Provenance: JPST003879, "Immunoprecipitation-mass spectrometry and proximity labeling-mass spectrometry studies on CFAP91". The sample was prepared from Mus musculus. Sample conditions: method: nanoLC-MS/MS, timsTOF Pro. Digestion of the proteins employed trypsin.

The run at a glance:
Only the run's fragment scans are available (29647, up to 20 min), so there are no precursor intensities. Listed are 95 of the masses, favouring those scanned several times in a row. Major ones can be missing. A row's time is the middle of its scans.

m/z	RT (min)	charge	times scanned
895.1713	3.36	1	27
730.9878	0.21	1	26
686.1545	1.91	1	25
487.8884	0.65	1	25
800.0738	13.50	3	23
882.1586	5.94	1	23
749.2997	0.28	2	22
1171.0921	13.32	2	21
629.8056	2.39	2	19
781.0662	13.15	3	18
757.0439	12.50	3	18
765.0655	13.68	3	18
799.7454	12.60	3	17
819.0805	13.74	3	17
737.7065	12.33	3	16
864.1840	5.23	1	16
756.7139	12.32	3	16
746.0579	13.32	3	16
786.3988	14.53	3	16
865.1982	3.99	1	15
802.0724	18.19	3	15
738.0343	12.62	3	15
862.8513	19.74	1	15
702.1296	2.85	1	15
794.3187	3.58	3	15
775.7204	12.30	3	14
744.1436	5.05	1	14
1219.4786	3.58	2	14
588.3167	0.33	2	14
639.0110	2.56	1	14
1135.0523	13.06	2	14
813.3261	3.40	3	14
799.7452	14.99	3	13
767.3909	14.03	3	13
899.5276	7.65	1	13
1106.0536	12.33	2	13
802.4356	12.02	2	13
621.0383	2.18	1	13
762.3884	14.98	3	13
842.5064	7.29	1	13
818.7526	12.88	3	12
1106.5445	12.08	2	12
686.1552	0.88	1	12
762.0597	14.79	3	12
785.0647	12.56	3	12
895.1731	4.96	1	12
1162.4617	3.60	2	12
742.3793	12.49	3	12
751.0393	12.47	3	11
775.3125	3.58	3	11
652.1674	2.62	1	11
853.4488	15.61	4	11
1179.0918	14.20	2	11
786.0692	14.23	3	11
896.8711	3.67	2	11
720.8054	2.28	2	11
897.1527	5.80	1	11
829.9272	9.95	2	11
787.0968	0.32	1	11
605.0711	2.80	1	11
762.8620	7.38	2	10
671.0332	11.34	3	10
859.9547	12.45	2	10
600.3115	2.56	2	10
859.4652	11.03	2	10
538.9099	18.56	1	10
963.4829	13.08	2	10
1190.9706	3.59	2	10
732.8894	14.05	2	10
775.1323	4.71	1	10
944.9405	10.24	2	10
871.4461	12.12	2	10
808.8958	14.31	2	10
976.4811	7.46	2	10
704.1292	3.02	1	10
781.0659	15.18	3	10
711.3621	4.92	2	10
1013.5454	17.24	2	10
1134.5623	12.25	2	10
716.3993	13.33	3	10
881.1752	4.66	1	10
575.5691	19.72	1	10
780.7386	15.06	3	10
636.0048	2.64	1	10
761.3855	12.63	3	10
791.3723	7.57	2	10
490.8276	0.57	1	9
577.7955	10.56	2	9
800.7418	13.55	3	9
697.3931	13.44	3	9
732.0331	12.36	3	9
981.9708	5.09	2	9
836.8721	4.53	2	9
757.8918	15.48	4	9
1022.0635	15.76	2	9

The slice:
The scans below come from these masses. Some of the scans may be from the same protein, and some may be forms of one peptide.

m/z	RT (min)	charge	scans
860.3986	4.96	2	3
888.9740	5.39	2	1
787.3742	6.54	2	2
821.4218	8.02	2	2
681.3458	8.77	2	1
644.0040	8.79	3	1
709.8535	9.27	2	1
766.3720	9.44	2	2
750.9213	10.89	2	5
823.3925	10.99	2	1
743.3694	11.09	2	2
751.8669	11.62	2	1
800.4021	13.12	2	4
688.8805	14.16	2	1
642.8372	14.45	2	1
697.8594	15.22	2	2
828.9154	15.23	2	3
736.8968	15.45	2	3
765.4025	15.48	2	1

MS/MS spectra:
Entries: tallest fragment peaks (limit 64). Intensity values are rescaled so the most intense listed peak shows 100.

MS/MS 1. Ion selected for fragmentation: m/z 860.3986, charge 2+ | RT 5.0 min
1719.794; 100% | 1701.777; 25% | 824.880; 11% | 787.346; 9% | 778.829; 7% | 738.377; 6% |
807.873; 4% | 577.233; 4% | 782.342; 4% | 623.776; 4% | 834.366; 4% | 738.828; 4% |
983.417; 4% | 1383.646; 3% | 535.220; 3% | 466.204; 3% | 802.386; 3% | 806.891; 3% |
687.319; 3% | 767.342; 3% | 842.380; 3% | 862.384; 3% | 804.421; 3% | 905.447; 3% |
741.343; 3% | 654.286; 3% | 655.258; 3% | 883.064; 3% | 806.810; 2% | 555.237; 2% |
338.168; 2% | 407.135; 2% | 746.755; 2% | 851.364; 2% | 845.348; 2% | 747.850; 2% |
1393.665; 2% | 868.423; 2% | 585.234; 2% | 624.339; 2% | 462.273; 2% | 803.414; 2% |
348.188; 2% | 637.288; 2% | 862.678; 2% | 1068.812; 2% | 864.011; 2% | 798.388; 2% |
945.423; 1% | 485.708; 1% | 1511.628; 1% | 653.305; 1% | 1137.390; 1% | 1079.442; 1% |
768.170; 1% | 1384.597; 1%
Fragment annotation:
m/z 348.19: y3
m/z 624.34: y5
m/z 738.38: y6
m/z 1383.65: y12
m/z 824.88: y14 2+
m/z 466.20: b4
m/z 654.29: b6
m/z 782.34: b7
m/z 787.35: b14 2+
m/z 535.22: b5-H2O
m/z 1079.44: b10-NH3
m/z 778.83: b14-NH3 2+
m/z 1719.79: precursor
Call: AHQESTQAENYLNSK [confident, 99%]
From: Intraflagellar transport protein 43 homolog (Ift43, Q9DA69)

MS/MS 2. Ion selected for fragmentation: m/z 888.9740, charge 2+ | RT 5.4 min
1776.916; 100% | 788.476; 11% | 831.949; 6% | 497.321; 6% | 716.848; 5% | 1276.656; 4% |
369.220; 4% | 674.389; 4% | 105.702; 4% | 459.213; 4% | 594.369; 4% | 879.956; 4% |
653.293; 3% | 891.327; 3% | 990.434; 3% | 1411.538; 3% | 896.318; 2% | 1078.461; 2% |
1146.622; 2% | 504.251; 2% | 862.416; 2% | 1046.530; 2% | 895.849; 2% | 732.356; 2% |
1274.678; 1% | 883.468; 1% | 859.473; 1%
Fragment annotation:
m/z 369.22: y3
m/z 497.32: y4
m/z 594.37: y5
m/z 788.48: y7
m/z 1146.62: y11
m/z 1274.68: y12
m/z 831.95: y16 2+
m/z 732.36: b7
m/z 674.39: y6-NH3
m/z 879.96: precursor-H2O 2+
m/z 1776.92: precursor
Call: NSSLTQTGEAPPPKPPR [fairly confident, 90%]
From: Intraflagellar transport protein 43 homolog (Ift43, Q9DA69)

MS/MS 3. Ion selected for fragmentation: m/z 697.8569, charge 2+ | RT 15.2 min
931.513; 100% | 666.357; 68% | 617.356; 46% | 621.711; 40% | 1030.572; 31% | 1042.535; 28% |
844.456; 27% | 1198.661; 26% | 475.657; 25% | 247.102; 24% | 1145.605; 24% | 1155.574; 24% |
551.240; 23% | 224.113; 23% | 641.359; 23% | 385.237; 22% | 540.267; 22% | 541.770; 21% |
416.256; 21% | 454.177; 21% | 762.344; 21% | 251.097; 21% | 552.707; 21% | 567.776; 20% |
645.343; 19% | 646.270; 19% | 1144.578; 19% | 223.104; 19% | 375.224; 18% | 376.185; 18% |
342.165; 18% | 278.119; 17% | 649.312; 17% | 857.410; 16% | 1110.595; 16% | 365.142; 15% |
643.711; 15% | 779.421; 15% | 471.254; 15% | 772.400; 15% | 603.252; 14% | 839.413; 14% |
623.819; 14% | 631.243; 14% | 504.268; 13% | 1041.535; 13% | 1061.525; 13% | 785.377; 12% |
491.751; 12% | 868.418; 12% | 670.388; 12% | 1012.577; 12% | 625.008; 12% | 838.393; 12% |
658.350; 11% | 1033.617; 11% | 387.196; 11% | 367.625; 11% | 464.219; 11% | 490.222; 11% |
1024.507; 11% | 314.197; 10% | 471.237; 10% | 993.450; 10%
Fragment annotation:
m/z 375.22: y3
m/z 504.27: y4
m/z 617.36: y5
m/z 931.51: y8
m/z 1030.57: y9
m/z 365.14: b3
m/z 464.22: b4
m/z 551.24: b5
m/z 1012.58: y9-H2O
m/z 645.34: y11-H2O 2+
m/z 223.10: a2
Call: SYNVSNLIEDLK [confident, 99%]
From: Dynein axonemal heavy chain 8 (Dnah8, Q91XQ0)

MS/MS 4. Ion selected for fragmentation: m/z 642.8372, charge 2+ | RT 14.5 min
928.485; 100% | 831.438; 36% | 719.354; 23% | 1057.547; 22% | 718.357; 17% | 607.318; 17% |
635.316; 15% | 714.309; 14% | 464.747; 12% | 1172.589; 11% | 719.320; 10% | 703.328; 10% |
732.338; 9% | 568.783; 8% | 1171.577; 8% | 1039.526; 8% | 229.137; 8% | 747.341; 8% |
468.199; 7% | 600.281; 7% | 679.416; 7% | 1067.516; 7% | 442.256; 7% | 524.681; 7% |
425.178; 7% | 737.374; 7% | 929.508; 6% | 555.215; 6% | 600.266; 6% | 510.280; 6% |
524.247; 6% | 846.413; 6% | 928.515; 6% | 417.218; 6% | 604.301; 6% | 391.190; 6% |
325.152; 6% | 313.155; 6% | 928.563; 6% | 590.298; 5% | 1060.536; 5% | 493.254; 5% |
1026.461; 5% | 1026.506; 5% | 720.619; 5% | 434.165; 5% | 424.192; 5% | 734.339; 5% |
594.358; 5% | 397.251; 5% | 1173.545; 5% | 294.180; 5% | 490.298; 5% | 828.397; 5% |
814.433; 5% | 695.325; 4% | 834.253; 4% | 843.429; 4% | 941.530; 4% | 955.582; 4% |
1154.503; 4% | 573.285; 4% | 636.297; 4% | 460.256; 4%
Fragment annotation:
m/z 294.18: y2
m/z 604.30: y4
m/z 718.36: y5
m/z 831.44: y6
m/z 928.49: y7
m/z 464.75: y7 2+
m/z 1057.55: y8
m/z 1171.58: y9
m/z 1039.53: y8-H2O
m/z 425.18: int. NYF
m/z 635.32: int. PINYF
m/z 1172.59: y9 isotope
Call: INEPINYFFK [confident, 98%]
From: Dynein axonemal heavy chain 8 (Dnah8, Q91XQ0)

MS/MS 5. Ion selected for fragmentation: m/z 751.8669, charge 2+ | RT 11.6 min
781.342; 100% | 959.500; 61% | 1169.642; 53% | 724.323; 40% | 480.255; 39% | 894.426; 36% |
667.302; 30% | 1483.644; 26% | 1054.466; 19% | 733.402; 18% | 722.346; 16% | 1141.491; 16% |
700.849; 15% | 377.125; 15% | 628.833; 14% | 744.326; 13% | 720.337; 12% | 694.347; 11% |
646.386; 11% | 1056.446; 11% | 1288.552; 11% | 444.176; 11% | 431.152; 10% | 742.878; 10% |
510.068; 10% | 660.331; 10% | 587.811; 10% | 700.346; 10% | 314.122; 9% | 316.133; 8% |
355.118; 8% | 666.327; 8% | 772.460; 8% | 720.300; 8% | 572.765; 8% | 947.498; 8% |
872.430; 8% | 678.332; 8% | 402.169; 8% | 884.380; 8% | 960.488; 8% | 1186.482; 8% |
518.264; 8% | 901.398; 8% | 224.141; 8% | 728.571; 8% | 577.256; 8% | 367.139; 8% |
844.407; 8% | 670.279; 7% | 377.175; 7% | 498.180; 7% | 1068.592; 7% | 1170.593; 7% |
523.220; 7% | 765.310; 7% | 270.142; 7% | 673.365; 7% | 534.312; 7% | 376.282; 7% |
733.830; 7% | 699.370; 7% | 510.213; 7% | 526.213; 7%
Fragment annotation:
m/z 646.39: y6
m/z 733.40: y7
m/z 959.50: y9
m/z 480.26: y9 2+
m/z 1169.64: y11
m/z 628.83: y12 2+
m/z 694.35: y13 2+
m/z 431.15: b4
m/z 742.88: precursor-H2O 2+
Call: DMSPLPESEVTLGK [confident, 99%]
From: Microtubule-associated protein 4 (Map4, P27546)

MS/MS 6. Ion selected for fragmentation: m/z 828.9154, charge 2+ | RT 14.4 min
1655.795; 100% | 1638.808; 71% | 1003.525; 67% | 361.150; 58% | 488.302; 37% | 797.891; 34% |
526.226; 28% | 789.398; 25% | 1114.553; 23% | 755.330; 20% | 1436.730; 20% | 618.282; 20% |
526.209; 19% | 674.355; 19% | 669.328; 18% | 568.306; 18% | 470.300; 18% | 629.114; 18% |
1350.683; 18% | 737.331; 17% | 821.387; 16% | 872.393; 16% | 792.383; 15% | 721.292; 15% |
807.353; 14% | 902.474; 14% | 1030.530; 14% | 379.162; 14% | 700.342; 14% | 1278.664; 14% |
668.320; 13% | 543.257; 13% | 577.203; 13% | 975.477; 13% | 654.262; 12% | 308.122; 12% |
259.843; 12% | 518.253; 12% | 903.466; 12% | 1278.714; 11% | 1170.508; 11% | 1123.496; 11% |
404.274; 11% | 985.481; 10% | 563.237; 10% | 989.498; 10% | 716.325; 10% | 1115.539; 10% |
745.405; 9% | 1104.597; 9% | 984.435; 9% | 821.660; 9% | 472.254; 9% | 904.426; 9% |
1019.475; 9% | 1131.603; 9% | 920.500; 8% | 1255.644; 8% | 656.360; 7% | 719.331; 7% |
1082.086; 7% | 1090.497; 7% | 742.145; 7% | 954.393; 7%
Fragment annotation:
m/z 488.30: y4
m/z 674.36: y6
m/z 789.40: y7
m/z 902.47: y8
m/z 1003.53: y9
m/z 1131.60: y10
m/z 1278.66: y11
m/z 1436.73: y13
m/z 308.12: b2
m/z 379.16: b3
m/z 526.23: b4
m/z 755.33: b6
m/z 470.30: y4-H2O
m/z 656.36: y6-H2O
m/z 1114.55: y10-NH3
m/z 361.15: b3-H2O
m/z 737.33: b6-H2O
Call: [Carbamidomethyl]-YSAFQTLDGEIDLK [fairly confident, 90%]
From: Intraflagellar transport protein 43 homolog (Ift43, Q9DA69)

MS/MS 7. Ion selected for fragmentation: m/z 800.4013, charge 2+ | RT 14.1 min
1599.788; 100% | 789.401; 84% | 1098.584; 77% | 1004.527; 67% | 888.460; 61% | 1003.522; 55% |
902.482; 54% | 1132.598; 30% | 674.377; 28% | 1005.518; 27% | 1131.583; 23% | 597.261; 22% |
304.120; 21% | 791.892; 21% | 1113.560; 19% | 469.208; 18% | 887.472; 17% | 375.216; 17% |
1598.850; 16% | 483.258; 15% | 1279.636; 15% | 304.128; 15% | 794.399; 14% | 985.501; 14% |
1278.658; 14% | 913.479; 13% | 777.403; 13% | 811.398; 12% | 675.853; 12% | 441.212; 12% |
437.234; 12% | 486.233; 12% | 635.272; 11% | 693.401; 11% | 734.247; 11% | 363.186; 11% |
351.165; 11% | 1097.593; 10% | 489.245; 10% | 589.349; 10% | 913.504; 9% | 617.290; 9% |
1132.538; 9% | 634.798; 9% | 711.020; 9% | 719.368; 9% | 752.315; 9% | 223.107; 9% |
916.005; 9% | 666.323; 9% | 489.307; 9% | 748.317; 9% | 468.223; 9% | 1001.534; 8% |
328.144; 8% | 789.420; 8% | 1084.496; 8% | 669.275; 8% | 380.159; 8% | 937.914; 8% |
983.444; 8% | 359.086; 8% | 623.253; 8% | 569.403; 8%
Compared with scan 6, the neutral mass is about 57.03 Da lighter. Shared peaks include scan 6's y7, y8, y9, y10 and y11. Shifted by that mass: scan 6's b4 to 469.21.
Fragment annotation:
m/z 674.38: y6
m/z 789.40: y7
m/z 902.48: y8
m/z 1003.52: y9
m/z 1131.58: y10
m/z 1278.66: y11
m/z 469.21: b4
m/z 597.26: b5
m/z 811.40: b7
m/z 983.44: b9
m/z 1113.56: y10-H2O
m/z 304.13: b3-H2O
m/z 223.11: a2
m/z 441.21: a4
m/z 791.89: precursor-NH3 2+
m/z 1599.79: precursor
m/z 1004.53: y9 isotope
Call: YSAFQTLDGEIDLK [confident, 99%]
From: Intraflagellar transport protein 43 homolog (Ift43, Q9DA69)

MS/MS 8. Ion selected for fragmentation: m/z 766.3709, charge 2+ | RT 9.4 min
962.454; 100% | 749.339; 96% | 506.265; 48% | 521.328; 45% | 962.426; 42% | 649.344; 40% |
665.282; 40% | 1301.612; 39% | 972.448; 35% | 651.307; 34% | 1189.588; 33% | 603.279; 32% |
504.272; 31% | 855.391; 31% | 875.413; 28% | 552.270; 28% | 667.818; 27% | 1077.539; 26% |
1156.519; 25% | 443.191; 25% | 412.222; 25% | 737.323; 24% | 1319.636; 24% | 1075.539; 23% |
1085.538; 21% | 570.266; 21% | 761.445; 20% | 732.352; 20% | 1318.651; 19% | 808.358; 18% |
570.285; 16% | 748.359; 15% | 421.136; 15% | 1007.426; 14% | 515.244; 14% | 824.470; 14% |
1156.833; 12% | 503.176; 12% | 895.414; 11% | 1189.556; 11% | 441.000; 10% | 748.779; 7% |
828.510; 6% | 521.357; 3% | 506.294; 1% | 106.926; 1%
Fragment annotation:
m/z 506.27: y4
m/z 749.34: y6
m/z 962.45: y8
m/z 1075.54: y9
m/z 1189.59: y10
m/z 1318.65: y11
m/z 570.29: b5
m/z 603.28: y5-NH3
m/z 1301.61: y11-NH3
m/z 651.31: y11-NH3 2+
m/z 552.27: b5-H2O
m/z 895.41: b8-NH3
Call: NVENINVENPDFK [confident, 99%]
From: NAD-dependent protein deacetylase sirtuin-1 (Sirt1, Q923E4)

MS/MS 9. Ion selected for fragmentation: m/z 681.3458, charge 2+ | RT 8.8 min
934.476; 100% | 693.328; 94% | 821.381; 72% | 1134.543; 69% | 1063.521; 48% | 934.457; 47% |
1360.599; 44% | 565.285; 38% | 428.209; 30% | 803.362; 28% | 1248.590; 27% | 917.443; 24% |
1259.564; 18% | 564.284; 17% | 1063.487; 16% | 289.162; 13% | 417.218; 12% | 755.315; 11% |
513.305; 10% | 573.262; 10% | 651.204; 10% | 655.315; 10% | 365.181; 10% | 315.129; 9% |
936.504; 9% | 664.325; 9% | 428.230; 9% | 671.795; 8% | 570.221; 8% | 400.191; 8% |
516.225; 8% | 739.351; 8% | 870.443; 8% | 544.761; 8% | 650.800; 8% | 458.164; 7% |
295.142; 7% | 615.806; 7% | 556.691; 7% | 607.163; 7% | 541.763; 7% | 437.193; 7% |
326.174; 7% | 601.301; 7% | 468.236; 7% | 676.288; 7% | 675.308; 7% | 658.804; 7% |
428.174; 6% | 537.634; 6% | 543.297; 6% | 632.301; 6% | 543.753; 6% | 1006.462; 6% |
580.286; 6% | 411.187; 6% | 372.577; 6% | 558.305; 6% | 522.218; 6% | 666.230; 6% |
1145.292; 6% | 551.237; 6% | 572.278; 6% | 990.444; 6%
Fragment annotation:
m/z 289.16: y2
m/z 417.22: y3
m/z 564.28: y4
m/z 693.33: y5
m/z 821.38: y6
m/z 934.48: y7
m/z 1063.52: y8
m/z 1134.54: y9
m/z 1248.59: y10
m/z 428.21: b4
m/z 400.19: y3-NH3
m/z 675.31: y5-H2O
m/z 676.29: y5-NH3
m/z 803.36: y6-H2O
m/z 917.44: y7-NH3
m/z 615.81: y10-H2O 2+
m/z 411.19: b4-NH3
m/z 315.13: int. NAE
Call: INAELQEFQNR [confident, 99%]
From: Dynein axonemal heavy chain 8 (Dnah8, Q91XQ0)

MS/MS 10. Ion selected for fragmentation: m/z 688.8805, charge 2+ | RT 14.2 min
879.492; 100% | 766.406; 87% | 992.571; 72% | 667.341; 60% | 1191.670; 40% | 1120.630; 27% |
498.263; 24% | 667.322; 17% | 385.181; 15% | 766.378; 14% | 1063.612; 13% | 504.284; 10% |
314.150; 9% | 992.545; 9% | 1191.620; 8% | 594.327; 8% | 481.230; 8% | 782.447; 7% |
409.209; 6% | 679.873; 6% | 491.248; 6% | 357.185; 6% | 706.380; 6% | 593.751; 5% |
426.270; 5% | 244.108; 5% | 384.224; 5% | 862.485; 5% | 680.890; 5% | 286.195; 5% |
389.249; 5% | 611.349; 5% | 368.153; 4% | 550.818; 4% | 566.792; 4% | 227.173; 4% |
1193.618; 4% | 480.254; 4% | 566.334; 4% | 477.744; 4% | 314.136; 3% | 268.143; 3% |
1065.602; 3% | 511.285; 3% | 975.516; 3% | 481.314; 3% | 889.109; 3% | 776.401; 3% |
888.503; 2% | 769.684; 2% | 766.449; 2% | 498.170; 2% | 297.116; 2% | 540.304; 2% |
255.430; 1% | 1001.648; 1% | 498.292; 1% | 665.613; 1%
Fragment annotation:
m/z 389.25: y3
m/z 504.28: y4
m/z 667.34: y5
m/z 766.41: y6
m/z 879.49: y7
m/z 992.57: y8
m/z 1063.61: y9
m/z 314.15: b4
m/z 385.18: b5
m/z 498.26: b6
m/z 611.35: b7
m/z 297.12: b4-NH3
m/z 368.15: b5-NH3
m/z 480.25: b6-H2O
m/z 594.33: b7-NH3
m/z 357.19: a5
m/z 679.87: precursor-H2O 2+
m/z 227.17: int. LL
m/z 491.25: int. LVYD
Call: GANAALLVYDITR [confident, 99%]
From: Ras-related protein Rab-17 (Rab17, P35292)

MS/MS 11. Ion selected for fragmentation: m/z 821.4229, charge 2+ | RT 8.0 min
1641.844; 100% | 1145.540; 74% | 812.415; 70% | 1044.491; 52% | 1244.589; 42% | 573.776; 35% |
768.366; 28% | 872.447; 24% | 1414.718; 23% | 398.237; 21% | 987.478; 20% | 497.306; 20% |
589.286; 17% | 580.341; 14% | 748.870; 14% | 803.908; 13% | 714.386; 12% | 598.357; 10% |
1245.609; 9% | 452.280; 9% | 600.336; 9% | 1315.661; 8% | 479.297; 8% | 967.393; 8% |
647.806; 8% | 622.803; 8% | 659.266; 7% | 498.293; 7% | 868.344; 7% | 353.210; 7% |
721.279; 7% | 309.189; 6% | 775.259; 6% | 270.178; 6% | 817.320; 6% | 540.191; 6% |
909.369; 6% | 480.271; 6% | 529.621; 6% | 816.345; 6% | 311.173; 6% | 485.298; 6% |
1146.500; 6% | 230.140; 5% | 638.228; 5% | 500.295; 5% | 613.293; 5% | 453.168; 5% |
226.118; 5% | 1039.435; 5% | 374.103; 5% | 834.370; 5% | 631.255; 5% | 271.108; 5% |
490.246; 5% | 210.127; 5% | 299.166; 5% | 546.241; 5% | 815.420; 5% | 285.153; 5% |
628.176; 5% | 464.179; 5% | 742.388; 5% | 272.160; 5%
Fragment annotation:
m/z 600.34: y6
m/z 714.39: y7
m/z 815.42: y8
m/z 872.45: y9
m/z 987.48: y10
m/z 1044.49: y11
m/z 1145.54: y12
m/z 1244.59: y13
m/z 622.80: y13 2+
m/z 1315.66: y14
m/z 1414.72: y15
m/z 398.24: b4
m/z 497.31: b5
m/z 598.36: b6
m/z 748.87: y16-NH3 2+
m/z 210.13: b2-H2O
m/z 309.19: b3-H2O
m/z 479.30: b5-H2O
m/z 580.34: b6-H2O
m/z 812.42: precursor-H2O 2+
m/z 1641.84: precursor
m/z 226.12: int. GPA
m/z 270.18: int. VVA
m/z 272.16: int. AVT
Call: QVVAVTGDGTNDGPALK [confident, 99%]
From: Plasma membrane calcium-transporting ATPase 4 (Atp2b4, Q6Q477) (or a close relative)

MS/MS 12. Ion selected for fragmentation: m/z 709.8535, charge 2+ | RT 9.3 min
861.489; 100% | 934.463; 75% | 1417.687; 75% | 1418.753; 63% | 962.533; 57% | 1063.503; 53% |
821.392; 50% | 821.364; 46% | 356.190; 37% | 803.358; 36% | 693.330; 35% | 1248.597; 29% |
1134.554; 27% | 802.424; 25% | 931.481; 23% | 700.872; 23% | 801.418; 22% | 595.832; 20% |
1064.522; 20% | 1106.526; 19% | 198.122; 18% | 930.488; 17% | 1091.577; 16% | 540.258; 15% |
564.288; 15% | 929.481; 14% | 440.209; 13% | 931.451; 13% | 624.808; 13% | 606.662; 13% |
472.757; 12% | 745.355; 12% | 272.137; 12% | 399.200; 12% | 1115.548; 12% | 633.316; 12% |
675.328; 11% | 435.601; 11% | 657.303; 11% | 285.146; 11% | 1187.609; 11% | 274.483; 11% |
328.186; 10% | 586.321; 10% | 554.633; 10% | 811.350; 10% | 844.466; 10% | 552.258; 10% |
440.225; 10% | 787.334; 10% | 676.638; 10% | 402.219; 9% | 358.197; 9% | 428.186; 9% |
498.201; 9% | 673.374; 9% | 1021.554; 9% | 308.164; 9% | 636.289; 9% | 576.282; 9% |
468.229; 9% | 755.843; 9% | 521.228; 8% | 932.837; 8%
Compared with scan 9, the neutral mass is about 57.02 Da heavier. Recurring here: scan 9's y4, y5, y6, y7, y8, y9 and y10.
Fragment annotation:
m/z 564.29: y4
m/z 693.33: y5
m/z 821.39: y6
m/z 934.46: y7
m/z 1063.50: y8
m/z 1134.55: y9
m/z 1248.60: y10
m/z 624.81: y10 2+
m/z 356.19: b3
m/z 272.14: y2-NH3
m/z 675.33: y5-H2O
Call: [Carbamidomethyl]-INAELQEFQNR [fairly confident, 90%]
From: Dynein axonemal heavy chain 8 (Dnah8, Q91XQ0)

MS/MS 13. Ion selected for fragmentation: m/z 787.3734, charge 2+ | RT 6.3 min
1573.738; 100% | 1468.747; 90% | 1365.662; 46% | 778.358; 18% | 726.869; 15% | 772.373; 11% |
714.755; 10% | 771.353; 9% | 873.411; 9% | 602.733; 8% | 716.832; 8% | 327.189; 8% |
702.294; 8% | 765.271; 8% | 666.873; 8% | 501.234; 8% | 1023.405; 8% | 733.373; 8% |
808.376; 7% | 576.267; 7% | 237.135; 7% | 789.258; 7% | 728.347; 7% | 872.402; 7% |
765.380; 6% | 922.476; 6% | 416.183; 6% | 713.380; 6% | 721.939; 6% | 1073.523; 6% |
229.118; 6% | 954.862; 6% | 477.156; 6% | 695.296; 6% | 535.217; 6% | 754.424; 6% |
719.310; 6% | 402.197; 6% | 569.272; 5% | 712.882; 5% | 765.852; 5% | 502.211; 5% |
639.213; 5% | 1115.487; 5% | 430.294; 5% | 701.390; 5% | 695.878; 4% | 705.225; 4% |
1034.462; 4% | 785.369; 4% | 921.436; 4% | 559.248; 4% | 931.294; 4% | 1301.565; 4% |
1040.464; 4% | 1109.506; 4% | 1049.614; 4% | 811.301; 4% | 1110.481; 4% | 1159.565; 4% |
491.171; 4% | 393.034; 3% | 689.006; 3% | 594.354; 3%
Fragment annotation:
m/z 771.35: y7
m/z 872.40: y8
m/z 1159.57: y11
m/z 502.21: b4
m/z 785.37: b7-H2O
m/z 778.36: precursor-H2O 2+
m/z 1573.74: precursor
Call: [Carbamidomethyl]-IDESSLTGESDHVK [doubtful, 20%]; alternatively IDE[Carbamidomethyl]SSLTGESDHVK [doubtful, 15%]; alternatively none of these [leaning, 65%]
From: Plasma membrane calcium-transporting ATPase 4 (Atp2b4, Q6Q477) (or a close relative), if the peptide is right

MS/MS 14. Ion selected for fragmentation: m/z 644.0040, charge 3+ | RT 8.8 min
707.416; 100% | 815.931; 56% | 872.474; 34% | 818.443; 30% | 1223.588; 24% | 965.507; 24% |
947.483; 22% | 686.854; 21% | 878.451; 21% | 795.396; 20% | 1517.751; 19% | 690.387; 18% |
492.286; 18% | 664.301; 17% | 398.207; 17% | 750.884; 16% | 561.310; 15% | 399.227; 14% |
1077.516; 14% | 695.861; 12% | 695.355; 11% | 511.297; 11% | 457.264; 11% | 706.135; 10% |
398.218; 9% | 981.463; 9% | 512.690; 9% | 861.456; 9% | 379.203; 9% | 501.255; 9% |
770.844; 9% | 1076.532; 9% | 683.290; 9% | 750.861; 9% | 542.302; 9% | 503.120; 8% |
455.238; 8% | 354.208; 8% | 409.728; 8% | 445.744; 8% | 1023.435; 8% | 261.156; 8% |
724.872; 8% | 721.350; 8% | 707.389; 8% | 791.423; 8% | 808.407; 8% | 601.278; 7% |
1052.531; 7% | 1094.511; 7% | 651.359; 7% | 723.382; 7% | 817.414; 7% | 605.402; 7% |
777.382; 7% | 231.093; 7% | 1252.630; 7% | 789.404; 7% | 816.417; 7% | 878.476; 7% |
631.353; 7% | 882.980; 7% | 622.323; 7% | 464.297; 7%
Fragment annotation:
m/z 261.16: y2
m/z 398.22: y3
m/z 511.30: y4
m/z 707.42: y6
m/z 354.21: y6 2+
m/z 1052.53: y9
m/z 1252.63: y11
m/z 695.36: y12 2+
m/z 1517.75: y13
m/z 815.93: y14 2+
m/z 872.47: y15 2+
m/z 878.48: b8
m/z 965.51: b9
m/z 1223.59: b11
m/z 690.39: y6-NH3
m/z 818.44: y7-H2O
m/z 409.73: y7-H2O 2+
m/z 686.85: y12-NH3 2+
m/z 750.88: y13-NH3 2+
m/z 861.46: b8-NH3
m/z 947.48: b9-H2O
m/z 1076.53: b10-H2O
m/z 1077.52: b10-NH3
m/z 561.31: int. PVLHN
m/z 695.86: y12 2+ isotope
Call: GELIQHISSEEPVLHNK [confident, 99%]
From: L-lactate dehydrogenase (Ldhal6b, Q8BVP2)

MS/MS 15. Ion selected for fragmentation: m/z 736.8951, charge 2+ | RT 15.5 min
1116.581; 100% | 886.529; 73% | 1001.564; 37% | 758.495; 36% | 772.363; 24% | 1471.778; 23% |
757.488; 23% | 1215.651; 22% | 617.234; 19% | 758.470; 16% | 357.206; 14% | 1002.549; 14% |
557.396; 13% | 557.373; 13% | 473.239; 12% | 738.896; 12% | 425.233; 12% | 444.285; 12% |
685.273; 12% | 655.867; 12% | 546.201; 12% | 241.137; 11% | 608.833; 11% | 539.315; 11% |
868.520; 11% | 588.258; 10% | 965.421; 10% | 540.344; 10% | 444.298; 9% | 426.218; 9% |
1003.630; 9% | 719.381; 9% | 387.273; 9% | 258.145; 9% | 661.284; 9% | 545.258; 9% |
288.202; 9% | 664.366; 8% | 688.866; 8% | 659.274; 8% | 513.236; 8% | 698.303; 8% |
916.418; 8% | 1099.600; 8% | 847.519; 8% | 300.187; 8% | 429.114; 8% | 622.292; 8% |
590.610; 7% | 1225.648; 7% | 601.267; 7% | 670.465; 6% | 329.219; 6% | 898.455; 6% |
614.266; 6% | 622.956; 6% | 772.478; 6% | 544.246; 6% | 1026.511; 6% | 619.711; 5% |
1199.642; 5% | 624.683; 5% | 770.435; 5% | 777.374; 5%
Fragment annotation:
m/z 288.20: y2
m/z 387.27: y3
m/z 444.30: y4
m/z 557.37: y5
m/z 670.47: y6
m/z 757.49: y7
m/z 886.53: y8
m/z 1001.56: y9
m/z 1116.58: y10
m/z 1215.65: y11
m/z 258.15: b3
m/z 916.42: b9
m/z 540.34: y5-NH3
m/z 868.52: y8-H2O
m/z 655.87: y12-H2O 2+
m/z 698.30: b7-H2O
Call: GSLVDDESLIGVLR [confident, 99%]
From: Dynein axonemal heavy chain 8 (Dnah8, Q91XQ0)

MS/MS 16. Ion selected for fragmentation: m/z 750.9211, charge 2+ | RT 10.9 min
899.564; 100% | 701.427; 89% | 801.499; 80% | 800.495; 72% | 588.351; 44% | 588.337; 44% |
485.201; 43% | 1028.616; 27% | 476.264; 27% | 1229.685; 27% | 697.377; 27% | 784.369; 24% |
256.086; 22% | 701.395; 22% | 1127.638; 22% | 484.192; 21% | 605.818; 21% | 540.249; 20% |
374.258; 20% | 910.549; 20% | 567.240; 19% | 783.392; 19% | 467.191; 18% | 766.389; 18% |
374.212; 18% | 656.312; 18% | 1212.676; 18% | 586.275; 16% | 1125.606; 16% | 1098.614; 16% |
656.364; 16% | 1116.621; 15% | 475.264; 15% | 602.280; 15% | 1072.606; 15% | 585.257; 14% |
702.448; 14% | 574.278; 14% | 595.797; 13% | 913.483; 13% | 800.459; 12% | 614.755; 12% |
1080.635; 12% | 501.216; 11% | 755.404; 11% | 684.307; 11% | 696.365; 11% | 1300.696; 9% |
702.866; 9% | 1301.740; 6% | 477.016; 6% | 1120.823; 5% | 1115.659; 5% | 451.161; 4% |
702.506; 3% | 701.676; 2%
Fragment annotation:
m/z 374.21: y4
m/z 475.26: y5
m/z 588.35: y6
m/z 701.43: y7
m/z 800.50: y8
m/z 899.56: y9
m/z 1028.62: y10
m/z 1115.66: y11
m/z 1229.69: y12
m/z 701.40: y14 2+
m/z 602.28: b6
m/z 913.48: b9
m/z 1127.64: b11
m/z 1098.61: y11-NH3
m/z 1212.68: y12-NH3
m/z 585.26: b6-NH3
m/z 684.31: b7-NH3
m/z 783.39: b8-NH3
Call: VTANSEVVIITAGAR [confident, 99%]
From: L-lactate dehydrogenase (Ldhal6b, Q8BVP2)

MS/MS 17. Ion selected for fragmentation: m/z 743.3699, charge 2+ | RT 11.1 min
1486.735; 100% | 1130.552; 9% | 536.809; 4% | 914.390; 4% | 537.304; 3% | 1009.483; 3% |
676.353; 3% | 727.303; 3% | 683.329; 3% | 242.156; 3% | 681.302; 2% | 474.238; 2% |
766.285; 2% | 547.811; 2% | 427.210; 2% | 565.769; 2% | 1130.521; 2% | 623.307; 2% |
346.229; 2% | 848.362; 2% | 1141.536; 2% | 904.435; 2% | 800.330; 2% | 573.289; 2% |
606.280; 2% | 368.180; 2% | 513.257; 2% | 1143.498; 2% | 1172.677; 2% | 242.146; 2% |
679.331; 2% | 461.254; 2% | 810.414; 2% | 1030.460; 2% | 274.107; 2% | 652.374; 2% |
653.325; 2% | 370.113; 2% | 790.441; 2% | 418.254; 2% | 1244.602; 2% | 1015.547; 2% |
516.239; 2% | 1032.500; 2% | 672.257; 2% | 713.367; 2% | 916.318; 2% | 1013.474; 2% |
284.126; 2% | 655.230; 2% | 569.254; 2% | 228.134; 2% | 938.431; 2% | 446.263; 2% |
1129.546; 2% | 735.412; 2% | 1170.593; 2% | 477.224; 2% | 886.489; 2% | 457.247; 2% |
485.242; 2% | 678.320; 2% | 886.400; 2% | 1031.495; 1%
Fragment annotation:
m/z 446.26: y4
m/z 676.35: y6
m/z 1130.55: y10
m/z 1244.60: y11
m/z 242.15: b2
m/z 810.41: b7
m/z 678.32: y12-NH3 2+
Call: LQNPEDITEDLAK [fairly confident, 90%]
From: Dynein regulatory complex subunit 2 (Ccdc65, Q8VHI7)

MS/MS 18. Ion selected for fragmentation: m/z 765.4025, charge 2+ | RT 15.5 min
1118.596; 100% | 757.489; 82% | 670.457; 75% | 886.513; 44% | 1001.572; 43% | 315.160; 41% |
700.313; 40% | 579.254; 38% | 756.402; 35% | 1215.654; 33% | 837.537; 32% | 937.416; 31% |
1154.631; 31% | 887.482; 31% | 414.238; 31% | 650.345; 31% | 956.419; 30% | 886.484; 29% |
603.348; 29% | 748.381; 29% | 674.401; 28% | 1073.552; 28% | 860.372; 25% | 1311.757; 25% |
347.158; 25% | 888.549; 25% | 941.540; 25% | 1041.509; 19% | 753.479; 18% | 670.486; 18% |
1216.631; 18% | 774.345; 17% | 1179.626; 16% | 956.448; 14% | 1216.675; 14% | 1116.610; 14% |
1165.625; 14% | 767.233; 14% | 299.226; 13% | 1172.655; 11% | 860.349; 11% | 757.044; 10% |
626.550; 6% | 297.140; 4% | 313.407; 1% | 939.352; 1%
Fragment annotation:
m/z 670.46: y6
m/z 757.49: y7
m/z 1001.57: y9
m/z 1116.61: y10
m/z 1215.65: y11
m/z 315.16: b3
m/z 414.24: b4
m/z 860.37: b8
m/z 756.40: precursor-H2O 2+
Call: [Carbamidomethyl]-GSLVDDESLIGVLR [tentative, 40%]; alternatively none of these [tentative, 60%]
From: Dynein axonemal heavy chain 8 (Dnah8, Q91XQ0), if the peptide is right

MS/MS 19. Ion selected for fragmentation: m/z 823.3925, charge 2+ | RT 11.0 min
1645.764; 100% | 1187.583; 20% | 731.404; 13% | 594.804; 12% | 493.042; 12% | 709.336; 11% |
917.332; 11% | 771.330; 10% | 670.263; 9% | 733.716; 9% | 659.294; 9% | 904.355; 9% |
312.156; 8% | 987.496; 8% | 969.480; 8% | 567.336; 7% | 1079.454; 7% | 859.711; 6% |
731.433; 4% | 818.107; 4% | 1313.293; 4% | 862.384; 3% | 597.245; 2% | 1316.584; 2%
Fragment annotation:
m/z 567.34: y5
m/z 987.50: y8
m/z 1187.58: y10
m/z 709.34: y12 2+
m/z 659.29: b6
m/z 1079.45: b9
m/z 969.48: y8-H2O
m/z 312.16: b3-H2O
Call: DLTEAEEQYAHALR [fairly confident, 90%]
From: Dynein regulatory complex subunit 2 (Ccdc65, Q8VHI7)

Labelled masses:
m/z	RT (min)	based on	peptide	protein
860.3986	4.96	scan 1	AHQESTQAENYLNSK	Ift43
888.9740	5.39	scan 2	NSSLTQTGEAPPPKPPR	Ift43
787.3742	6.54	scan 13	[Carbamidomethyl]-IDESSLTGESDHVK (only a guess)	Atp2b4 (or a close relative), if the peptide is right
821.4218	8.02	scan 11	QVVAVTGDGTNDGPALK	Atp2b4 (or a close relative)
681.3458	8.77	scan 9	INAELQEFQNR	Dnah8
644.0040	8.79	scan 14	GELIQHISSEEPVLHNK	Ldhal6b
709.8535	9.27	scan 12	[Carbamidomethyl]-INAELQEFQNR	Dnah8
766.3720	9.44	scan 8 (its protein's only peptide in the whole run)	NVENINVENPDFK	Sirt1 (rests on one peptide)
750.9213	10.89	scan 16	VTANSEVVIITAGAR	Ldhal6b
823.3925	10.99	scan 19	DLTEAEEQYAHALR	Ccdc65
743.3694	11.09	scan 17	LQNPEDITEDLAK	Ccdc65
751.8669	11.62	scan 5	DMSPLPESEVTLGK	Map4
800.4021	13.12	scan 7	YSAFQTLDGEIDLK	Ift43
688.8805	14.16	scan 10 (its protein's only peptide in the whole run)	GANAALLVYDITR	Rab17 (rests on one peptide)
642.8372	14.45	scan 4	INEPINYFFK	Dnah8
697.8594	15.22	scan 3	SYNVSNLIEDLK	Dnah8
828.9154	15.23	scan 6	[Carbamidomethyl]-YSAFQTLDGEIDLK	Ift43
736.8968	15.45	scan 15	GSLVDDESLIGVLR	Dnah8
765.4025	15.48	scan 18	[Carbamidomethyl]-GSLVDDESLIGVLR (only a guess)	Dnah8, if the peptide is right

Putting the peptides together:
- Scans 1, 2, 6 and 7: 3 peptides of Intraflagellar transport protein 43 homolog (Ift43, Q9DA69). These scans cover residues 26-57 and 140-153 of its 206 residues.
- Scans 3, 4, 9, 12 and 15: 4 peptides of Dynein axonemal heavy chain 8 (Dnah8, Q91XQ0). These scans cover residues 771-780, 1549-1559, 3090-3101 and 3879-3892 of its 4731 residues. Scan 18 may belong here too.
- Scans 14 and 16: 2 peptides of L-lactate dehydrogenase (Ldhal6b, Q8BVP2). These scans cover residues 56-72 and 135-149 of its 382 residues.
- Scans 17 and 19: 2 peptides of Dynein regulatory complex subunit 2 (Ccdc65, Q8VHI7). These scans cover residues 108-121 and 384-396 of its 493 residues.